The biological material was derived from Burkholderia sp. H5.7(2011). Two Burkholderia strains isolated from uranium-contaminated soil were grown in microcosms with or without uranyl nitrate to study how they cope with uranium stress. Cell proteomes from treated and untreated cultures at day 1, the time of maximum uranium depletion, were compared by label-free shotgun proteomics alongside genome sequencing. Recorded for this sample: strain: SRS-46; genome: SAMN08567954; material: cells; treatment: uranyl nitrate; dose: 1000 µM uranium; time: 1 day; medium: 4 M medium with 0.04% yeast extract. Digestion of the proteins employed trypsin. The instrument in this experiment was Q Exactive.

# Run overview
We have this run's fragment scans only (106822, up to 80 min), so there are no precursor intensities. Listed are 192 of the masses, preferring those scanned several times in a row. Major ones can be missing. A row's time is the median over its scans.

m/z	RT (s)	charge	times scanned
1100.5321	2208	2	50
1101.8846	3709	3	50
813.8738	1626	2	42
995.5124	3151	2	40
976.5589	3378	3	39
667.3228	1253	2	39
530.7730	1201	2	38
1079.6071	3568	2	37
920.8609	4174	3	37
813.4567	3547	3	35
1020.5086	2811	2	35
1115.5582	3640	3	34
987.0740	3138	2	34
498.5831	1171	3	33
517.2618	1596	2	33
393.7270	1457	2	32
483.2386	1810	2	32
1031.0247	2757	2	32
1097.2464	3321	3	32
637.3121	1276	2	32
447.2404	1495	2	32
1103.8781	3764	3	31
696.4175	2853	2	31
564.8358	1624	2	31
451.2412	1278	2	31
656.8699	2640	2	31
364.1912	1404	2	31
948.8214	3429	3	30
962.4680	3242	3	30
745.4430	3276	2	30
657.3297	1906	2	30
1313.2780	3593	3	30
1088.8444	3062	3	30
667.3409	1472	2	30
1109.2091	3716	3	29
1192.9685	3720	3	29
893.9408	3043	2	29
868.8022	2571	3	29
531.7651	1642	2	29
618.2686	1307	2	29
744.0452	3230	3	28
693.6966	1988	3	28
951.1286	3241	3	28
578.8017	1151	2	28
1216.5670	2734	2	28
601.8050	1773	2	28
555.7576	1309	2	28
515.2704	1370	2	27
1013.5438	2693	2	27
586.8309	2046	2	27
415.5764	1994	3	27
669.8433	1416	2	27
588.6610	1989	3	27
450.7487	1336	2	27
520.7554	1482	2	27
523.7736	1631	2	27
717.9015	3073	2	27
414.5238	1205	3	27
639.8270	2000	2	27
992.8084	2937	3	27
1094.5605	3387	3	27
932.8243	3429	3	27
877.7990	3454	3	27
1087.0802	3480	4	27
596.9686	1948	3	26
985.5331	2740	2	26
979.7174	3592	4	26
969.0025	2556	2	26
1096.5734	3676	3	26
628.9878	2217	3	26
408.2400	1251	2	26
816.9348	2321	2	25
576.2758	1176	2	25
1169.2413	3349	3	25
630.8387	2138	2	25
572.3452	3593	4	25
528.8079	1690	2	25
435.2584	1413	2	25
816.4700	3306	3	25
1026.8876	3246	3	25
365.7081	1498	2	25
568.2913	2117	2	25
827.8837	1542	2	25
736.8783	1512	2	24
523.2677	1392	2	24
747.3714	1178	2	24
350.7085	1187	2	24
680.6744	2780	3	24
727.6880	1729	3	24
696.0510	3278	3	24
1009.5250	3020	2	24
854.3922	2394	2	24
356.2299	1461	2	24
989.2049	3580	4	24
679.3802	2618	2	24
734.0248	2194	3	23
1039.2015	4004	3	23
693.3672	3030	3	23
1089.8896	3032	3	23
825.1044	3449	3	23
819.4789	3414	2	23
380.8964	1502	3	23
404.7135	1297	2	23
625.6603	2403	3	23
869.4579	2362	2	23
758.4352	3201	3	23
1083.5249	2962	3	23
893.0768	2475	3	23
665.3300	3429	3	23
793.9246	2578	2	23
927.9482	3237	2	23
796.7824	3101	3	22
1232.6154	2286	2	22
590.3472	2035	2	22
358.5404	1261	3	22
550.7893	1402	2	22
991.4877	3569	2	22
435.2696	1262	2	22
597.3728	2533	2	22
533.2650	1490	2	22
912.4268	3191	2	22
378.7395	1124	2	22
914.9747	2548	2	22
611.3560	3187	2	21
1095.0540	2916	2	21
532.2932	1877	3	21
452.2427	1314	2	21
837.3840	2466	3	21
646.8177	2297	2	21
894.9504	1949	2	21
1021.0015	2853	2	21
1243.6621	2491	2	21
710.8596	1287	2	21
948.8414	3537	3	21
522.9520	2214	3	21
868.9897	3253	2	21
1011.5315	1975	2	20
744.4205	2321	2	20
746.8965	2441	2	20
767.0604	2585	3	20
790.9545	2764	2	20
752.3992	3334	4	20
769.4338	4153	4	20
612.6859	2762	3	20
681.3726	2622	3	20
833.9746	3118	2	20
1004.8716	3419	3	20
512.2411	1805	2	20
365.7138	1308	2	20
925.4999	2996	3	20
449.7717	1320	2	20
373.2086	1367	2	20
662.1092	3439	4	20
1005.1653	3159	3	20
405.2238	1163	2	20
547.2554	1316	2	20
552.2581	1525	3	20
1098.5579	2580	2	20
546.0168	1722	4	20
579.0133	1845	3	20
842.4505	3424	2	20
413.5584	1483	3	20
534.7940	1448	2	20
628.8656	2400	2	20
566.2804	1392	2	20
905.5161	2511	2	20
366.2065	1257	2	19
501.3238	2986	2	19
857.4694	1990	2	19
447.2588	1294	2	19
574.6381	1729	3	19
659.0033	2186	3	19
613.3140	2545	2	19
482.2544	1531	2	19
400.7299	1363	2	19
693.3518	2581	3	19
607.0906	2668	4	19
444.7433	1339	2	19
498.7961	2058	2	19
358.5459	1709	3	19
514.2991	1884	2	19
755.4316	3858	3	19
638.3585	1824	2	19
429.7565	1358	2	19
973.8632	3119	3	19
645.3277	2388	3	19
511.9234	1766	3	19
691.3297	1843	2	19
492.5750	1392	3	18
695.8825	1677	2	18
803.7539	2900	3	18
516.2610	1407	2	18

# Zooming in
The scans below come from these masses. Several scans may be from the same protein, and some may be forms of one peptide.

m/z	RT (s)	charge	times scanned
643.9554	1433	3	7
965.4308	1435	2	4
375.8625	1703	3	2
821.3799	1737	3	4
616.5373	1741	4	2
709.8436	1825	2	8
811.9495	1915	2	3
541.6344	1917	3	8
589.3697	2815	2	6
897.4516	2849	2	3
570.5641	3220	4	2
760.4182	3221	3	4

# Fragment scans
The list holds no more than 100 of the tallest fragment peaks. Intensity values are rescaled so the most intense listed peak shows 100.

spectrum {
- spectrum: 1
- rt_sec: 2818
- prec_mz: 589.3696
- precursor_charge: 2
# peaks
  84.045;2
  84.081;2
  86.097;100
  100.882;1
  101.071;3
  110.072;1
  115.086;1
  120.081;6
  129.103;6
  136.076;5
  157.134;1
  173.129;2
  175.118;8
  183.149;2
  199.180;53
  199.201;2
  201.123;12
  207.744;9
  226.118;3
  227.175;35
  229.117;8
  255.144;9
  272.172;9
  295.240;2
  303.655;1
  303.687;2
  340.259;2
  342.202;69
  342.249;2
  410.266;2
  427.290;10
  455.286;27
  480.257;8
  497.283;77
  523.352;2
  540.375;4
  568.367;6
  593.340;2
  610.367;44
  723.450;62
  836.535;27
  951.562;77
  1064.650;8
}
Best hit: ILDILLPQPR, confident
Source protein: ATP-dependent protease ATPase subunit HslU (hslU, A0A2S8J5D2, Burkholderia cepacia)
Labelled peaks:
- 175.12: y1
- 272.17: y2
- 497.28: y4
- 610.37: y5
- 723.45: y6
- 836.54: y7
- 951.56: y8
- 1064.65: y9
- 227.18: b2
- 342.20: b3
- 455.29: b4
- 568.37: b5
- 255.14: y2-NH3
- 480.26: y4-NH3
- 593.34: y5-NH3
- 199.18: a2
- 427.29: a4
- 540.38: a5
- 201.12: int LD-CO
- 226.12: int PQ
- 229.12: int LD
- 340.26: int ILL
- 84.05: imm Q-NH3
- 86.10: imm L/I
- 101.07: imm Q

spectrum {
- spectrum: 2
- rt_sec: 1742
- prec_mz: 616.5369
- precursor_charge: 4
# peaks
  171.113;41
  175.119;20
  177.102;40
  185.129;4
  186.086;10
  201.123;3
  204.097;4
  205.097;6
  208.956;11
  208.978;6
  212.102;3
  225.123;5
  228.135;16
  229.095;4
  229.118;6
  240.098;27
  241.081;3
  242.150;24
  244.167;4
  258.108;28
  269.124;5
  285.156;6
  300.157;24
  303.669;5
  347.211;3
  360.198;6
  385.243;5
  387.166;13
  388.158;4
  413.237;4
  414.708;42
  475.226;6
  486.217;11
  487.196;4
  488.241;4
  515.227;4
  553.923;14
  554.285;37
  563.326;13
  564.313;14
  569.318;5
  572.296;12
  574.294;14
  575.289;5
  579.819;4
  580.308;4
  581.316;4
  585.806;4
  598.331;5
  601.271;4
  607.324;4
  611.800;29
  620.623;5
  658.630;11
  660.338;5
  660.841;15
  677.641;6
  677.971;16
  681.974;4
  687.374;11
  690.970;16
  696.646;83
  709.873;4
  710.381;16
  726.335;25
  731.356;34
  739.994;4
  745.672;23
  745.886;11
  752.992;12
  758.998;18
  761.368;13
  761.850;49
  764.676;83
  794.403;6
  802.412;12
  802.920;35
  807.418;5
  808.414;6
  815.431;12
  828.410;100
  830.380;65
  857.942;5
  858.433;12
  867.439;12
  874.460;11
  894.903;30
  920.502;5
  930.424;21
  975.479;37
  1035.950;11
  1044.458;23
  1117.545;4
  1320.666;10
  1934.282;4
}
Best hit: AVGFGGNAEHANDDNNATRQTFR picked at isotope +1, confident
Source protein: ATP-dependent protease ATPase subunit HslU (hslU, A0A2S8J5D2, Burkholderia cepacia)
Labelled peaks:
- 175.12: y1
- 554.29: y9 2+
- 611.80: y10 2+
- 726.34: y12 2+
- 761.85: y13 2+
- 830.38: y14 2+
- 553.92: y14 3+
- 894.90: y15 2+
- 930.42: y16 2+
- 620.62: y16 3+
- 658.63: y17 3+
- 677.64: y18 3+
- 1044.46: y19 2+
- 696.65: y19 3+
- 745.67: y20 3+
- 764.68: y21 3+
- 171.11: b2
- 228.14: b3
- 1035.95: y19-NH3 2+
- 177.10: int GF-CO
- 186.09: int NA
- 205.10: int GF
- 229.10: int NN
- 677.97: y18 3+ M+1

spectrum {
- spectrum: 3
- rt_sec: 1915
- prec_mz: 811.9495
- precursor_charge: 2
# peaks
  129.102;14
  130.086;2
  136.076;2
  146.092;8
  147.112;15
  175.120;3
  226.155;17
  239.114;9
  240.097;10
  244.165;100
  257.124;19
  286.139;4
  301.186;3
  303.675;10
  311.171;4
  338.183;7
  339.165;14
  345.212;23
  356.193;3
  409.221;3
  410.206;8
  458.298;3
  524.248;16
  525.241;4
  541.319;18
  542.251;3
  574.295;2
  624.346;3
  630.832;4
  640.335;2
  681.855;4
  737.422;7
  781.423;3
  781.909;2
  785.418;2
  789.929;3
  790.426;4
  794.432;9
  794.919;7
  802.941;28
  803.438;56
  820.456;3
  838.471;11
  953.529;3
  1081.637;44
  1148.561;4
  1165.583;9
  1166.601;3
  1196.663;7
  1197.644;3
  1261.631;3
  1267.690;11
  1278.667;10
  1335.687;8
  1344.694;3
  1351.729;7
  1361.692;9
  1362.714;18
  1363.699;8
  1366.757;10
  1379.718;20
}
Best hit: QQVADPLRQEITPK, confident
Source protein: a variant or close relative of ATP-dependent protease ATPase subunit HslU (hslU, A0A2S8J5D2, Burkholderia cepacia)
Labelled peaks:
- 147.11: y1
- 244.17: y2
- 345.21: y3
- 458.30: y4
- 1081.64: y9
- 541.32: y9 2+
- 1196.66: y10
- 1267.69: y11
- 1366.76: y12
- 257.12: b2
- 356.19: b3
- 542.25: b5
- 1165.58: b10
- 1278.67: b11
- 1379.72: b12
- 129.10: y1-H2O
- 130.09: y1-NH3
- 226.16: y2-H2O
- 239.11: b2-H2O
- 240.10: b2-NH3
- 338.18: b3-H2O
- 339.17: b3-NH3
- 409.22: b4-H2O
- 410.21: b4-NH3
- 524.25: b5-H2O
- 1148.56: b10-NH3
- 574.30: b10-H2O 2+
- 1261.63: b11-NH3
- 630.83: b11-H2O 2+
- 1361.69: b12-H2O
- 1362.71: b12-NH3
- 681.86: b12-NH3 2+
- 1351.73: a12
- 802.94: precursor-H2O 2+
- 803.44: precursor-NH3 2+
- 286.14: int VAD
- 624.35: int PLRQE
- 737.42: int PLRQEI

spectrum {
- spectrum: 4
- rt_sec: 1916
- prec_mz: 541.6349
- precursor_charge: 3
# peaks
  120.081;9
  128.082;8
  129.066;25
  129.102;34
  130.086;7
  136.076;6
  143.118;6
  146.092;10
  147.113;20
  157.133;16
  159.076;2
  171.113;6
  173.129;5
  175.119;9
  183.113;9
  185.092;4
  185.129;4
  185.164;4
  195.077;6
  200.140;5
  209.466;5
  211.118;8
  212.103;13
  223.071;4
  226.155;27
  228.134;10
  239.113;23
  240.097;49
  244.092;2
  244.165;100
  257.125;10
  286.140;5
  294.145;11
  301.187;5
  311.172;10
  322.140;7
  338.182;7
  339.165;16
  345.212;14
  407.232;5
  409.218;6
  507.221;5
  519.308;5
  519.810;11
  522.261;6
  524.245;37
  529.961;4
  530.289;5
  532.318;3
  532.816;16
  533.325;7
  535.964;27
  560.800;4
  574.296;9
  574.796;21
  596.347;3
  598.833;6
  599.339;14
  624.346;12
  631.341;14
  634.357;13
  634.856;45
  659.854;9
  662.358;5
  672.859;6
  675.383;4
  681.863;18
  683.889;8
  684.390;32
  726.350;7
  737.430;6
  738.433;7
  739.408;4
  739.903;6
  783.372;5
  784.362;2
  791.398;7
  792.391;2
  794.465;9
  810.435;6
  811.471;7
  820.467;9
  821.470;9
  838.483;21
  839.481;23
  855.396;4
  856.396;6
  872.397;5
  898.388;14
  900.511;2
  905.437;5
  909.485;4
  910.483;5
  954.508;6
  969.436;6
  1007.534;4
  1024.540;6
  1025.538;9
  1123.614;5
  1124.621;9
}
The same neutral mass as scan 3, at another charge and at about the same time. Shared peaks include that scan's b2, y1, y2 and y3.
Best hit: QQVADPLRQEITPK, probable
Source protein: a variant or close relative of ATP-dependent protease ATPase subunit HslU (hslU, A0A2S8J5D2, Burkholderia cepacia)
Labelled peaks:
- 147.11: y1
- 244.17: y2
- 345.21: y3
- 598.83: y10 2+
- 634.36: y11 2+
- 683.89: y12 2+
- 257.13: b2
- 129.10: y1-H2O
- 130.09: y1-NH3
- 226.16: y2-H2O
- 532.32: y9-H2O 2+
- 532.82: y9-NH3 2+
- 675.38: y12-NH3 2+
- 739.41: y13-NH3 2+
- 239.11: b2-H2O
- 240.10: b2-NH3
- 338.18: b3-H2O
- 339.17: b3-NH3
- 409.22: b4-H2O
- 524.25: b5-H2O
- 574.30: b10-H2O 2+
- 574.80: b10-NH3 2+
- 631.34: b11-NH3 2+
- 681.86: b12-NH3 2+
- 535.96: precursor-NH3 3+
- 286.14: int VAD
- 624.35: int PLRQE
- 737.43: int PLRQEI
- 739.90: y13-NH3 2+ M+1

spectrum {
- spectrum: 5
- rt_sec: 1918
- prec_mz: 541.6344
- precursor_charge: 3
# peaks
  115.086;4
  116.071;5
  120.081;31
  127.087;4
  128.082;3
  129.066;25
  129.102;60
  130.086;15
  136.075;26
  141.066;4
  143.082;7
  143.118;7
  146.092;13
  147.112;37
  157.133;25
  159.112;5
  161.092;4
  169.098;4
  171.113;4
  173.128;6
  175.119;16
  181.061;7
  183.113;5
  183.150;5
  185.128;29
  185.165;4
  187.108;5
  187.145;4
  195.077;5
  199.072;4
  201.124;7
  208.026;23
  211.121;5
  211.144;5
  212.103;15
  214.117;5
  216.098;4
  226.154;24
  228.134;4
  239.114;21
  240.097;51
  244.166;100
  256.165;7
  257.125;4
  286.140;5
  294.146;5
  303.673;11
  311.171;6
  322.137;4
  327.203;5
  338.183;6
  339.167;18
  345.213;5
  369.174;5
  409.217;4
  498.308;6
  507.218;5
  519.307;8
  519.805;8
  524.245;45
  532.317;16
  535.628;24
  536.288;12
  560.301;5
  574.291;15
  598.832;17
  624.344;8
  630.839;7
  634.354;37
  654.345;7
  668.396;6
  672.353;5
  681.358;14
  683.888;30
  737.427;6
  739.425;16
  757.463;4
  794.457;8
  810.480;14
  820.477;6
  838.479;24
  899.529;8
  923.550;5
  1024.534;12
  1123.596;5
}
Same precursor as scan 4 and at about the same time. Shared peaks include that scan's b2, y1, y2, y3, y10 2+, y11 2+ and y12 2+.
Best hit: QQVADPLRQEITPK, probable
Source protein: a variant or close relative of ATP-dependent protease ATPase subunit HslU (hslU, A0A2S8J5D2, Burkholderia cepacia)
Labelled peaks:
- 147.11: y1
- 244.17: y2
- 345.21: y3
- 598.83: y10 2+
- 634.35: y11 2+
- 683.89: y12 2+
- 257.13: b2
- 129.10: y1-H2O
- 130.09: y1-NH3
- 226.15: y2-H2O
- 327.20: y3-H2O
- 532.32: y9-H2O 2+
- 239.11: b2-H2O
- 240.10: b2-NH3
- 338.18: b3-H2O
- 339.17: b3-NH3
- 409.22: b4-H2O
- 524.25: b5-H2O
- 574.29: b10-H2O 2+
- 630.84: b11-H2O 2+
- 681.36: b12-H2O 2+
- 535.63: precursor-H2O 3+
- 143.12: int VA-CO
- 171.11: int VA
- 183.15: int PL-CO
- 211.14: int PL
- 228.13: int QV
- 286.14: int VAD
- 624.34: int PLRQE
- 737.43: int PLRQEI

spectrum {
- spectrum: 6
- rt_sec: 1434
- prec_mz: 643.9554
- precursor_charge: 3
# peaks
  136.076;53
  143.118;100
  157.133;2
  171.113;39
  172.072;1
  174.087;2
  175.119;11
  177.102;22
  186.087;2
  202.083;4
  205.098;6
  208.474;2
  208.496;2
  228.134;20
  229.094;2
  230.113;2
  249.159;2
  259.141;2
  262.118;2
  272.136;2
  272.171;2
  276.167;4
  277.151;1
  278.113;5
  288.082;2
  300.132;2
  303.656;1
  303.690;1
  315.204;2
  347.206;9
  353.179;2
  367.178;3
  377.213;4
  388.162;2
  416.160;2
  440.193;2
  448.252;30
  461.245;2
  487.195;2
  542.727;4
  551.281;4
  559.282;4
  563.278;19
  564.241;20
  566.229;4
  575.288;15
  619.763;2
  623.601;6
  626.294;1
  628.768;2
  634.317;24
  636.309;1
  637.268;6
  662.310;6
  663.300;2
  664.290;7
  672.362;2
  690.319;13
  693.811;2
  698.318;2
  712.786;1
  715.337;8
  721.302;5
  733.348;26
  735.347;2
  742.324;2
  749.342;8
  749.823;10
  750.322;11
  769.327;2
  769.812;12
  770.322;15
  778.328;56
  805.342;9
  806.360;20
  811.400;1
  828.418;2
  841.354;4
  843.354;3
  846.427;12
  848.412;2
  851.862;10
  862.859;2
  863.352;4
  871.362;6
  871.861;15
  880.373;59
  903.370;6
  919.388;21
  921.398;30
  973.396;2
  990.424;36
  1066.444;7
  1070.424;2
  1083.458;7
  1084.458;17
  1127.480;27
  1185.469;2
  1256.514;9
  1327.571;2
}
Best hit: AVGFGGNAEHANDDNNATR, confident
Source protein: ATP-dependent protease ATPase subunit HslU (hslU, A0A2S8J5D2, Burkholderia cepacia)
Labelled peaks:
- 175.12: y1
- 276.17: y2
- 347.21: y3
- 461.25: y4
- 575.29: y5
- 690.32: y6
- 805.34: y7
- 919.39: y8
- 990.42: y9
- 1127.48: y10
- 564.24: y10 2+
- 1256.51: y11
- 628.77: y11 2+
- 1327.57: y12
- 664.29: y12 2+
- 721.30: y13 2+
- 749.82: y14 2+
- 778.33: y15 2+
- 851.86: y16 2+
- 880.37: y17 2+
- 171.11: b2
- 228.13: b3
- 259.14: y2-NH3
- 973.40: y9-NH3
- 487.20: y9-NH3 2+
- 619.76: y11-H2O 2+
- 712.79: y13-NH3 2+
- 769.33: y15-H2O 2+
- 769.81: y15-NH3 2+
- 843.35: y16-NH3 2+
- 871.36: y17-H2O 2+
- 871.86: y17-NH3 2+
- 921.40: y18-NH3 2+
- 143.12: a2
- 172.07: int GN
- 177.10: int GF-CO
- 186.09: int NA
- 205.10: int GF
- 229.09: int NN
- 262.12: int GFG
- 300.13: int NNA
- 750.32: y14 2+ M+1

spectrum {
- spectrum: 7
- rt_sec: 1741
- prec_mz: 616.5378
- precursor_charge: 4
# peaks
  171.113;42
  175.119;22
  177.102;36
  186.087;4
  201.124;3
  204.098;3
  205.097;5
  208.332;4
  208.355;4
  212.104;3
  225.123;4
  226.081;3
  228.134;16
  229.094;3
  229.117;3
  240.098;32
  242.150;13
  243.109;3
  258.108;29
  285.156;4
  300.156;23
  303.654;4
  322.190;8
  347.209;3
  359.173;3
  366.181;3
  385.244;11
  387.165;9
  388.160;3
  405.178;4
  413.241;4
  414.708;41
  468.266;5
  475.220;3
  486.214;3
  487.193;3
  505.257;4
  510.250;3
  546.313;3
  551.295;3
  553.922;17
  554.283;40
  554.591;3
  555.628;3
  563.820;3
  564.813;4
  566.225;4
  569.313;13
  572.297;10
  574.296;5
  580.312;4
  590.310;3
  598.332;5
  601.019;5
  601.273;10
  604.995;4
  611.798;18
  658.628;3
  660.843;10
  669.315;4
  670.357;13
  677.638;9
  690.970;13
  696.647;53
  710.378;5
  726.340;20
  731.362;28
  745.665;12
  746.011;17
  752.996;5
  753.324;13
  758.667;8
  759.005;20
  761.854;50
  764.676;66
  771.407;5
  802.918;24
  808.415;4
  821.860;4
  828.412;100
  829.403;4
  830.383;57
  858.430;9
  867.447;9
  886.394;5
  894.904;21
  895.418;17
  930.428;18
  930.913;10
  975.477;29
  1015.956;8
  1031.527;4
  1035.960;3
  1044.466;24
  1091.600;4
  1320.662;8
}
Best hit: AVGFGGNAEHANDDNNATRQTFR picked at isotope +1, confident
Source protein: ATP-dependent protease ATPase subunit HslU (hslU, A0A2S8J5D2, Burkholderia cepacia)
Labelled peaks:
- 175.12: y1
- 322.19: y2
- 551.30: y4
- 554.28: y9 2+
- 611.80: y10 2+
- 669.32: y11 2+
- 726.34: y12 2+
- 761.85: y13 2+
- 830.38: y14 2+
- 553.92: y14 3+
- 894.90: y15 2+
- 930.43: y16 2+
- 658.63: y17 3+
- 1015.96: y18 2+
- 677.64: y18 3+
- 1044.47: y19 2+
- 696.65: y19 3+
- 745.67: y20 3+
- 764.68: y21 3+
- 171.11: b2
- 228.13: b3
- 821.86: y14-NH3 2+
- 886.39: y15-NH3 2+
- 1035.96: y19-NH3 2+
- 177.10: int GF-CO
- 186.09: int NA
- 205.10: int GF
- 229.09: int NN
- 243.11: int GNA

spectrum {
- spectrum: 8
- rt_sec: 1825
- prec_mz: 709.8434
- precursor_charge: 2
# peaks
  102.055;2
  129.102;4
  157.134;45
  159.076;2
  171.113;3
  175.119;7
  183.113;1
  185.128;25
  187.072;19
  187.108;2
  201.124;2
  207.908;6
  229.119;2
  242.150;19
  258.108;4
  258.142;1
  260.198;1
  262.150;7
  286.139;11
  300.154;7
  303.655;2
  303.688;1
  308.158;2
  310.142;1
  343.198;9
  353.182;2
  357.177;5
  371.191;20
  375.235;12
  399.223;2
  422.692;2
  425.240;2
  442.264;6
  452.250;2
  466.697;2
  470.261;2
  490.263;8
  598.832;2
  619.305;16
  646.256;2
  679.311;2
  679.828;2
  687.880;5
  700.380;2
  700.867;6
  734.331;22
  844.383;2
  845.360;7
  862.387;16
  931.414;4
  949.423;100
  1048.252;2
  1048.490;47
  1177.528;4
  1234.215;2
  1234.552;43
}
Best hit: ALGEVSQDEDLSR, confident
Source protein: a variant or close relative of ATP-dependent protease ATPase subunit HslU (hslU, A0A2S8J5D2, Burkholderia cepacia)
Labelled peaks:
- 175.12: y1
- 262.15: y2
- 375.24: y3
- 490.26: y4
- 619.31: y5
- 734.33: y6
- 862.39: y7
- 949.42: y8
- 1048.49: y9
- 1177.53: y10
- 1234.55: y11
- 185.13: b2
- 242.15: b3
- 371.19: b4
- 470.26: b5
- 844.38: y7-H2O
- 845.36: y7-NH3
- 422.69: y7-H2O 2+
- 931.41: y8-H2O
- 466.70: y8-NH3 2+
- 353.18: b4-H2O
- 452.25: b5-H2O
- 157.13: a2
- 343.20: a4
- 442.26: a5
- 159.08: int GE-CO
- 171.11: int LG
- 183.11: int LS-H2O
- 187.07: int GE
- 187.11: int VS
- 201.12: int LS
- 229.12: int EV
- 286.14: int GEV
- 300.15: int LGE
- 399.22: int LGEV
- 102.06: imm E

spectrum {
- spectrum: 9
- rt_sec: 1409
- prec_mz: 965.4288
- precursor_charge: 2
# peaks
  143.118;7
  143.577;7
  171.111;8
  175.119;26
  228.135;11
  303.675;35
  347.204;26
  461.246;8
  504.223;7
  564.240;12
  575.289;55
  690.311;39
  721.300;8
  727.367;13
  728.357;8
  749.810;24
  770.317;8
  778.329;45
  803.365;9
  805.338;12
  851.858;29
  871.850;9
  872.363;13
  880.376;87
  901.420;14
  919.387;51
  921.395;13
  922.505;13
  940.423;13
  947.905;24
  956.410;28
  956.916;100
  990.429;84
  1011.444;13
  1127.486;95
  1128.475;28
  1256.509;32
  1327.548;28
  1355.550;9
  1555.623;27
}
The same neutral mass as scan 6, at another charge and at about the same time. The peaks in common include scan 6's y10 2+, y11, y12, y13 2+, y14 2+, y15 2+, y16 2+ and y17 2+.
Best hit: AVGFGGNAEHANDDNNATR, confident
Source protein: ATP-dependent protease ATPase subunit HslU (hslU, A0A2S8J5D2, Burkholderia cepacia)
Labelled peaks:
- 175.12: y1
- 347.20: y3
- 461.25: y4
- 575.29: y5
- 690.31: y6
- 805.34: y7
- 919.39: y8
- 990.43: y9
- 1127.49: y10
- 564.24: y10 2+
- 1256.51: y11
- 1327.55: y12
- 721.30: y13 2+
- 749.81: y14 2+
- 1555.62: y15
- 778.33: y15 2+
- 851.86: y16 2+
- 880.38: y17 2+
- 171.11: b2
- 228.14: b3
- 803.37: b9
- 940.42: b10
- 1355.55: b14
- 871.85: y17-NH3 2+
- 921.40: y18-NH3 2+
- 143.12: a2
- 956.41: precursor-H2O 2+
- 956.92: precursor-NH3 2+

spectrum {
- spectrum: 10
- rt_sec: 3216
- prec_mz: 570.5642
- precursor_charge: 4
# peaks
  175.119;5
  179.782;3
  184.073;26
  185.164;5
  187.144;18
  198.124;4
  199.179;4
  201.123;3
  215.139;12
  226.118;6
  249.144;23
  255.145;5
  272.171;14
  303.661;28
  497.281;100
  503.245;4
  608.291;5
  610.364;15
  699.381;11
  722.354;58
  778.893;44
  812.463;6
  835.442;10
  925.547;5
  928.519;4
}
Relative to scan 1, the neutral mass is about 1101.50 Da heavier. Shared peaks include that scan's y1, y2, y4 and y5.
Best hit: SKATDQAEDRILDILLPQPR, probable
Source protein: ATP-dependent protease ATPase subunit HslU (hslU, A0A2S8J5D2, Burkholderia cepacia)
Labelled peaks:
- 175.12: y1
- 272.17: y2
- 497.28: y4
- 249.14: y4 2+
- 610.36: y5
- 503.25: b5
- 608.29: b11 2+
- 722.35: b13 2+
- 778.89: b14 2+
- 835.44: b15 2+
- 255.15: y2-NH3
- 198.12: b2-H2O
- 226.12: int PQ

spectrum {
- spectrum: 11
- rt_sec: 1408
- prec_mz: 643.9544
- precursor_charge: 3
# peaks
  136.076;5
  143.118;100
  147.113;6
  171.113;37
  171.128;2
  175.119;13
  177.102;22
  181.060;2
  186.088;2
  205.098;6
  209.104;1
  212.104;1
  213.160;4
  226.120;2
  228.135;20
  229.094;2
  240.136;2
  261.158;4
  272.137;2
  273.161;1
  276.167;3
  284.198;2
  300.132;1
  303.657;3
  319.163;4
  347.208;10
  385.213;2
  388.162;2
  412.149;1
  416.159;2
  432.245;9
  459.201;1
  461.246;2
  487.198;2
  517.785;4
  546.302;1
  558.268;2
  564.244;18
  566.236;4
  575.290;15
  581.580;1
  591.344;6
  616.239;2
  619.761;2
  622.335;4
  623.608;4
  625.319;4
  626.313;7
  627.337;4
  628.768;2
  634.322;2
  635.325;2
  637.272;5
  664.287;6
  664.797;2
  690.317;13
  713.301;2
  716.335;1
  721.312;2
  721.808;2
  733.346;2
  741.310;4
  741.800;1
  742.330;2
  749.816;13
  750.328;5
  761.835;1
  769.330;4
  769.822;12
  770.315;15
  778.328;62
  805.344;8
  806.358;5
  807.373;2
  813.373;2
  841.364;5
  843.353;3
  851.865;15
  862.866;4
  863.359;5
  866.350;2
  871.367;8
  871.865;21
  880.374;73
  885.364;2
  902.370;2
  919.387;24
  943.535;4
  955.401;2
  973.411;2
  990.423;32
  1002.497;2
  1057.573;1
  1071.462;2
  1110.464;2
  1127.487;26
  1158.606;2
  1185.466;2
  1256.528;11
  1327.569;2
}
The same neutral mass as scan 9, at another charge and at about the same time. Shared peaks include scan 9's y10 2+, y11, y12, y13 2+, y14 2+, y15 2+, y16 2+ and y17 2+.
Best hit: AVGFGGNAEHANDDNNATR, confident
Source protein: ATP-dependent protease ATPase subunit HslU (hslU, A0A2S8J5D2, Burkholderia cepacia)
Labelled peaks:
- 175.12: y1
- 276.17: y2
- 347.21: y3
- 461.25: y4
- 575.29: y5
- 690.32: y6
- 805.34: y7
- 919.39: y8
- 990.42: y9
- 1127.49: y10
- 564.24: y10 2+
- 1256.53: y11
- 628.77: y11 2+
- 1327.57: y12
- 664.29: y12 2+
- 721.31: y13 2+
- 749.82: y14 2+
- 778.33: y15 2+
- 851.87: y16 2+
- 880.37: y17 2+
- 171.11: b2
- 228.14: b3
- 558.27: y5-NH3
- 902.37: y8-NH3
- 487.20: y9-NH3 2+
- 1110.46: y10-NH3
- 619.76: y11-H2O 2+
- 741.31: y14-NH3 2+
- 769.33: y15-H2O 2+
- 769.82: y15-NH3 2+
- 843.35: y16-NH3 2+
- 871.37: y17-H2O 2+
- 871.87: y17-NH3 2+
- 143.12: a2
- 177.10: int GF-CO
- 186.09: int NA
- 205.10: int GF
- 209.10: int HA
- 229.09: int NN
- 300.13: int NNA
- 721.81: y13 2+ M+1

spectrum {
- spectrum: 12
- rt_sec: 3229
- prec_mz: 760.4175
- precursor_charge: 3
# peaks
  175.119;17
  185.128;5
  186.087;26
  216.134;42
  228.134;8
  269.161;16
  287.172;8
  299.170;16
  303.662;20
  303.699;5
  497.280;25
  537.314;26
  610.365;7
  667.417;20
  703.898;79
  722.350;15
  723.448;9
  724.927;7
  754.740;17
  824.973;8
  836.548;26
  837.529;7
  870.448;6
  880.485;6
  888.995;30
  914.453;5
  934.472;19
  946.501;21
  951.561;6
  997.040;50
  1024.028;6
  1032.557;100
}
Same neutral mass as scan 10, at another charge and at about the same time. Shared peaks include scan 10's b13 2+, y1, y4 and y5.
Best hit: SKATDQAEDRILDILLPQPR, confident
Source protein: ATP-dependent protease ATPase subunit HslU (hslU, A0A2S8J5D2, Burkholderia cepacia)
Labelled peaks:
- 175.12: y1
- 497.28: y4
- 610.37: y5
- 723.45: y6
- 836.55: y7
- 951.56: y8
- 667.42: y11 2+
- 724.93: y12 2+
- 824.97: y14 2+
- 889.00: y15 2+
- 946.50: y16 2+
- 997.04: y17 2+
- 1032.56: y18 2+
- 216.13: b2
- 287.17: b3
- 722.35: b13 2+
- 880.49: y15-NH3 2+
- 1024.03: y18-NH3 2+
- 269.16: b3-H2O
- 754.74: precursor-NH3 3+

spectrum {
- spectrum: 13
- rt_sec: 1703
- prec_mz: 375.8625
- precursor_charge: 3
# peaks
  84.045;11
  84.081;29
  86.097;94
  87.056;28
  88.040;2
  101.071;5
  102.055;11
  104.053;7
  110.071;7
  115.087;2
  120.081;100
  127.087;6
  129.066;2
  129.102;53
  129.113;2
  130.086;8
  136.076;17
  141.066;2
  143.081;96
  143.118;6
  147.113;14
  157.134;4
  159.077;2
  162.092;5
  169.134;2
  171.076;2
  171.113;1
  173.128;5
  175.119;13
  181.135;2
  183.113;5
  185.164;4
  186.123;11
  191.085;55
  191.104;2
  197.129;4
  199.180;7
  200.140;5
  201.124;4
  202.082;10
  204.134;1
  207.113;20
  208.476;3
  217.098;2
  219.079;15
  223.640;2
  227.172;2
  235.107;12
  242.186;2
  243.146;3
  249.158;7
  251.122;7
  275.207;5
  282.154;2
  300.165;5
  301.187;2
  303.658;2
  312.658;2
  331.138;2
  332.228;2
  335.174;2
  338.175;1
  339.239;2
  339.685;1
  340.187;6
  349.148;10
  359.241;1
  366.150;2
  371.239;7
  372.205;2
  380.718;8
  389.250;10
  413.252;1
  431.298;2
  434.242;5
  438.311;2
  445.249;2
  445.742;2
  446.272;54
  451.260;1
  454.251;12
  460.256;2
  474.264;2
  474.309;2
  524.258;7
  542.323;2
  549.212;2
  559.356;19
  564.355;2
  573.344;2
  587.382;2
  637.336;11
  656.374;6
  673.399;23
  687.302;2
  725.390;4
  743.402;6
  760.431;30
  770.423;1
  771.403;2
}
Best hit: SMFSNLGGGKK, confident
Source protein: a variant or close relative of ATP-dependent protease ATPase subunit HslU (hslU, A0A2S8J5D2, Burkholderia cepacia)
Labelled peaks:
- 147.11: y1
- 275.21: y2
- 332.23: y3
- 389.25: y4
- 446.27: y5
- 223.64: y5 2+
- 559.36: y6
- 673.40: y7
- 760.43: y8
- 380.72: y8 2+
- 454.25: y9 2+
- 219.08: b2
- 366.15: b3
- 129.10: y1-H2O
- 130.09: y1-NH3
- 371.24: y4-H2O
- 656.37: y7-NH3
- 743.40: y8-NH3
- 372.21: y8-NH3 2+
- 445.25: y9-H2O 2+
- 445.74: y9-NH3 2+
- 549.21: b5-H2O
- 191.09: a2
- 143.12: int LG-CO
- 171.11: int LG
- 186.12: int GK
- 202.08: int SN
- 207.11: int FS-CO
- 217.10: int FS-H2O
- 235.11: int FS
- 243.15: int GGK
- 300.17: int GGGK
- 331.14: int FSN-H2O
- 349.15: int FSN
- 84.08: imm K-NH3
- 86.10: imm L/I
- 87.06: imm N
- 104.05: imm M
- 120.08: imm F

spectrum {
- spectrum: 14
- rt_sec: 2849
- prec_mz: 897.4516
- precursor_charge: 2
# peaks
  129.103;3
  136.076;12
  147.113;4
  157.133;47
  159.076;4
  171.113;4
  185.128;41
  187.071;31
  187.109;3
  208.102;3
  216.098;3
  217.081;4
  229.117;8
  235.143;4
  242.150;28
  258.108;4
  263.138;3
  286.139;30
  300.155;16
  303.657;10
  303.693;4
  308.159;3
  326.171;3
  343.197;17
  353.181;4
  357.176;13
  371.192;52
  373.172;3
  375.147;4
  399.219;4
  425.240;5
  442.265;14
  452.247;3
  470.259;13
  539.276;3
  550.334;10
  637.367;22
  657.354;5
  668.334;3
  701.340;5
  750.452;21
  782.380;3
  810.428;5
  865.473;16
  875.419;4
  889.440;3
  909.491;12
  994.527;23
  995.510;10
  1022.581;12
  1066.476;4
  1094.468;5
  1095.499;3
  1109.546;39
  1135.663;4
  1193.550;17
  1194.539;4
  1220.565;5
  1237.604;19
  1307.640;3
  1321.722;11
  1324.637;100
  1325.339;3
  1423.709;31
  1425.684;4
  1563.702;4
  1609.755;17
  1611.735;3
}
Against scan 8, the neutral mass is about 375.22 Da heavier. Shared peaks include that scan's b2, b3, b4 and b5. Moved by the same mass: scan 8's y1 to 550.33 (y4 here), y2 to 637.37 (y5 here), y3 to 750.45 (y6 here), y4 to 865.47 (y7 here), y5 to 994.53 (y8 here).
Best hit: ALGEVSQDEDLSRYVL, confident
Source protein: a variant or close relative of ATP-dependent protease ATPase subunit HslU (hslU, A0A2S8J5D2, Burkholderia cepacia)
Labelled peaks:
- 550.33: y4
- 637.37: y5
- 750.45: y6
- 865.47: y7
- 994.53: y8
- 1109.55: y9
- 1237.60: y10
- 1324.64: y11
- 1423.71: y12
- 1609.76: y14
- 185.13: b2
- 242.15: b3
- 371.19: b4
- 470.26: b5
- 1220.57: y10-NH3
- 353.18: b4-H2O
- 452.25: b5-H2O
- 539.28: b6-H2O
- 157.13: a2
- 343.20: a4
- 442.27: a5
- 159.08: int GE-CO
- 171.11: int LG
- 187.07: int GE
- 187.11: int VS
- 216.10: int SQ
- 229.12: int EV
- 235.14: int YV-CO
- 263.14: int YV
- 286.14: int GEV
- 300.16: int LGE
- 373.17: int GEVS
- 136.08: imm Y

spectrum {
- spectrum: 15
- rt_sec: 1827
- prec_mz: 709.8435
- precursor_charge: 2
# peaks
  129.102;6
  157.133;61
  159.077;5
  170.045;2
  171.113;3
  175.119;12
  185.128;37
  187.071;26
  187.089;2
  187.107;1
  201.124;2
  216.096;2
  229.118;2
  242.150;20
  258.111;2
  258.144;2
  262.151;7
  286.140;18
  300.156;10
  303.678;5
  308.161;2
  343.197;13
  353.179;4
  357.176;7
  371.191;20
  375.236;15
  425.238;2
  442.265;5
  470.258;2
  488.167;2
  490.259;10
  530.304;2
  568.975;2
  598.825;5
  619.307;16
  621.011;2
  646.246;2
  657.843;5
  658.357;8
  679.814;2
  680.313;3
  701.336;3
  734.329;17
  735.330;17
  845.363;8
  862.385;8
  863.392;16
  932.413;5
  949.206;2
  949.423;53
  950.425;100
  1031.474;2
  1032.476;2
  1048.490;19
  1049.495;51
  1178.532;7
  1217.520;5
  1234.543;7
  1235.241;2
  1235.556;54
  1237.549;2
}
The same precursor as scan 8 and at about the same time. Shared peaks include that scan's y3, y4, y5, y6, y7, y8, y9 and y11.
Best hit: ALGEVSQDEDLSR, confident
Source protein: a variant or close relative of ATP-dependent protease ATPase subunit HslU (hslU, A0A2S8J5D2, Burkholderia cepacia)
Labelled peaks:
- 175.12: y1
- 262.15: y2
- 375.24: y3
- 490.26: y4
- 619.31: y5
- 734.33: y6
- 862.39: y7
- 949.42: y8
- 1048.49: y9
- 1234.54: y11
- 185.13: b2
- 242.15: b3
- 371.19: b4
- 470.26: b5
- 845.36: y7-NH3
- 1031.47: y9-NH3
- 1217.52: y11-NH3
- 353.18: b4-H2O
- 157.13: a2
- 343.20: a4
- 442.27: a5
- 701.34: precursor-NH3 2+
- 159.08: int GE-CO
- 171.11: int LG
- 187.07: int GE
- 187.11: int VS
- 201.12: int LS
- 216.10: int SQ
- 229.12: int EV
- 286.14: int GEV
- 300.16: int LGE
- 1032.48: y9-NH3 M+1

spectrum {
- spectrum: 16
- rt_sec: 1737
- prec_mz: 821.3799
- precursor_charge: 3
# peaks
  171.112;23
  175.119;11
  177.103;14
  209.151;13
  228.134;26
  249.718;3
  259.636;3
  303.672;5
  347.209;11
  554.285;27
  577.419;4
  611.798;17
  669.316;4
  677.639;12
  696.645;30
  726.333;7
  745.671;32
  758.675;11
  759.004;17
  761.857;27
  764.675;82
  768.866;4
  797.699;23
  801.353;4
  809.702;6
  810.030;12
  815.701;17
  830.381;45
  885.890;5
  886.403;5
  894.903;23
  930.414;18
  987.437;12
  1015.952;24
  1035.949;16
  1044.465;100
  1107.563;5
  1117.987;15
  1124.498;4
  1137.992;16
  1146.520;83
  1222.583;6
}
Against scan 6, the neutral mass is about 532.27 Da heavier. Shared peaks include scan 6's b2, b3 and y1. Moved by the same mass, divided by the ion's charge: scan 6's y5 to 1107.56 (y9 here), y6 to 1222.58 (y10 here), y10 2+ to 830.38 (y14 2+ here), y11 2+ to 894.90 (y15 2+ here), y12 2+ to 930.41 (y16 2+ here).
Best hit: AVGFGGNAEHANDDNNATRQTFR, confident
Source protein: ATP-dependent protease ATPase subunit HslU (hslU, A0A2S8J5D2, Burkholderia cepacia)
Labelled peaks:
- 175.12: y1
- 1107.56: y9
- 554.29: y9 2+
- 1222.58: y10
- 611.80: y10 2+
- 669.32: y11 2+
- 726.33: y12 2+
- 761.86: y13 2+
- 830.38: y14 2+
- 894.90: y15 2+
- 930.41: y16 2+
- 987.44: y17 2+
- 1015.95: y18 2+
- 1044.47: y19 2+
- 1117.99: y20 2+
- 745.67: y20 3+
- 1146.52: y21 2+
- 764.68: y21 3+
- 797.70: y22 3+
- 171.11: b2
- 228.13: b3
- 885.89: y15-H2O 2+
- 886.40: y15-NH3 2+
- 1035.95: y19-NH3 2+
- 1137.99: y21-NH3 2+
- 815.70: precursor-NH3 3+

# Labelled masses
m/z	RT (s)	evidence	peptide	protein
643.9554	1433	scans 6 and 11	AVGFGGNAEHANDDNNATR	hslU
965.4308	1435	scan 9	AVGFGGNAEHANDDNNATR	hslU
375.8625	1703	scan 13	SMFSNLGGGKK	a variant or close relative of hslU
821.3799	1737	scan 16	AVGFGGNAEHANDDNNATRQTFR	hslU
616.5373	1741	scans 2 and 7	AVGFGGNAEHANDDNNATRQTFR picked at isotope +1	hslU
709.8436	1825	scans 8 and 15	ALGEVSQDEDLSR	a variant or close relative of hslU
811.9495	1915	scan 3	QQVADPLRQEITPK	a variant or close relative of hslU
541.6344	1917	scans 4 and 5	QQVADPLRQEITPK	a variant or close relative of hslU
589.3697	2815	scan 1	ILDILLPQPR	hslU
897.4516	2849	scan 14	ALGEVSQDEDLSRYVL	a variant or close relative of hslU
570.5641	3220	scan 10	SKATDQAEDRILDILLPQPR	hslU
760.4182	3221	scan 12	SKATDQAEDRILDILLPQPR	hslU

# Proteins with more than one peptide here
- Scans 1, 2, 3, 4, 5, 6, 7, 8, 9, 10, 11, 12, 13, 14, 15 and 16: 8 peptides of ATP-dependent protease ATPase subunit HslU (hslU, A0A2S8J5D2, Burkholderia cepacia) or of its close relatives.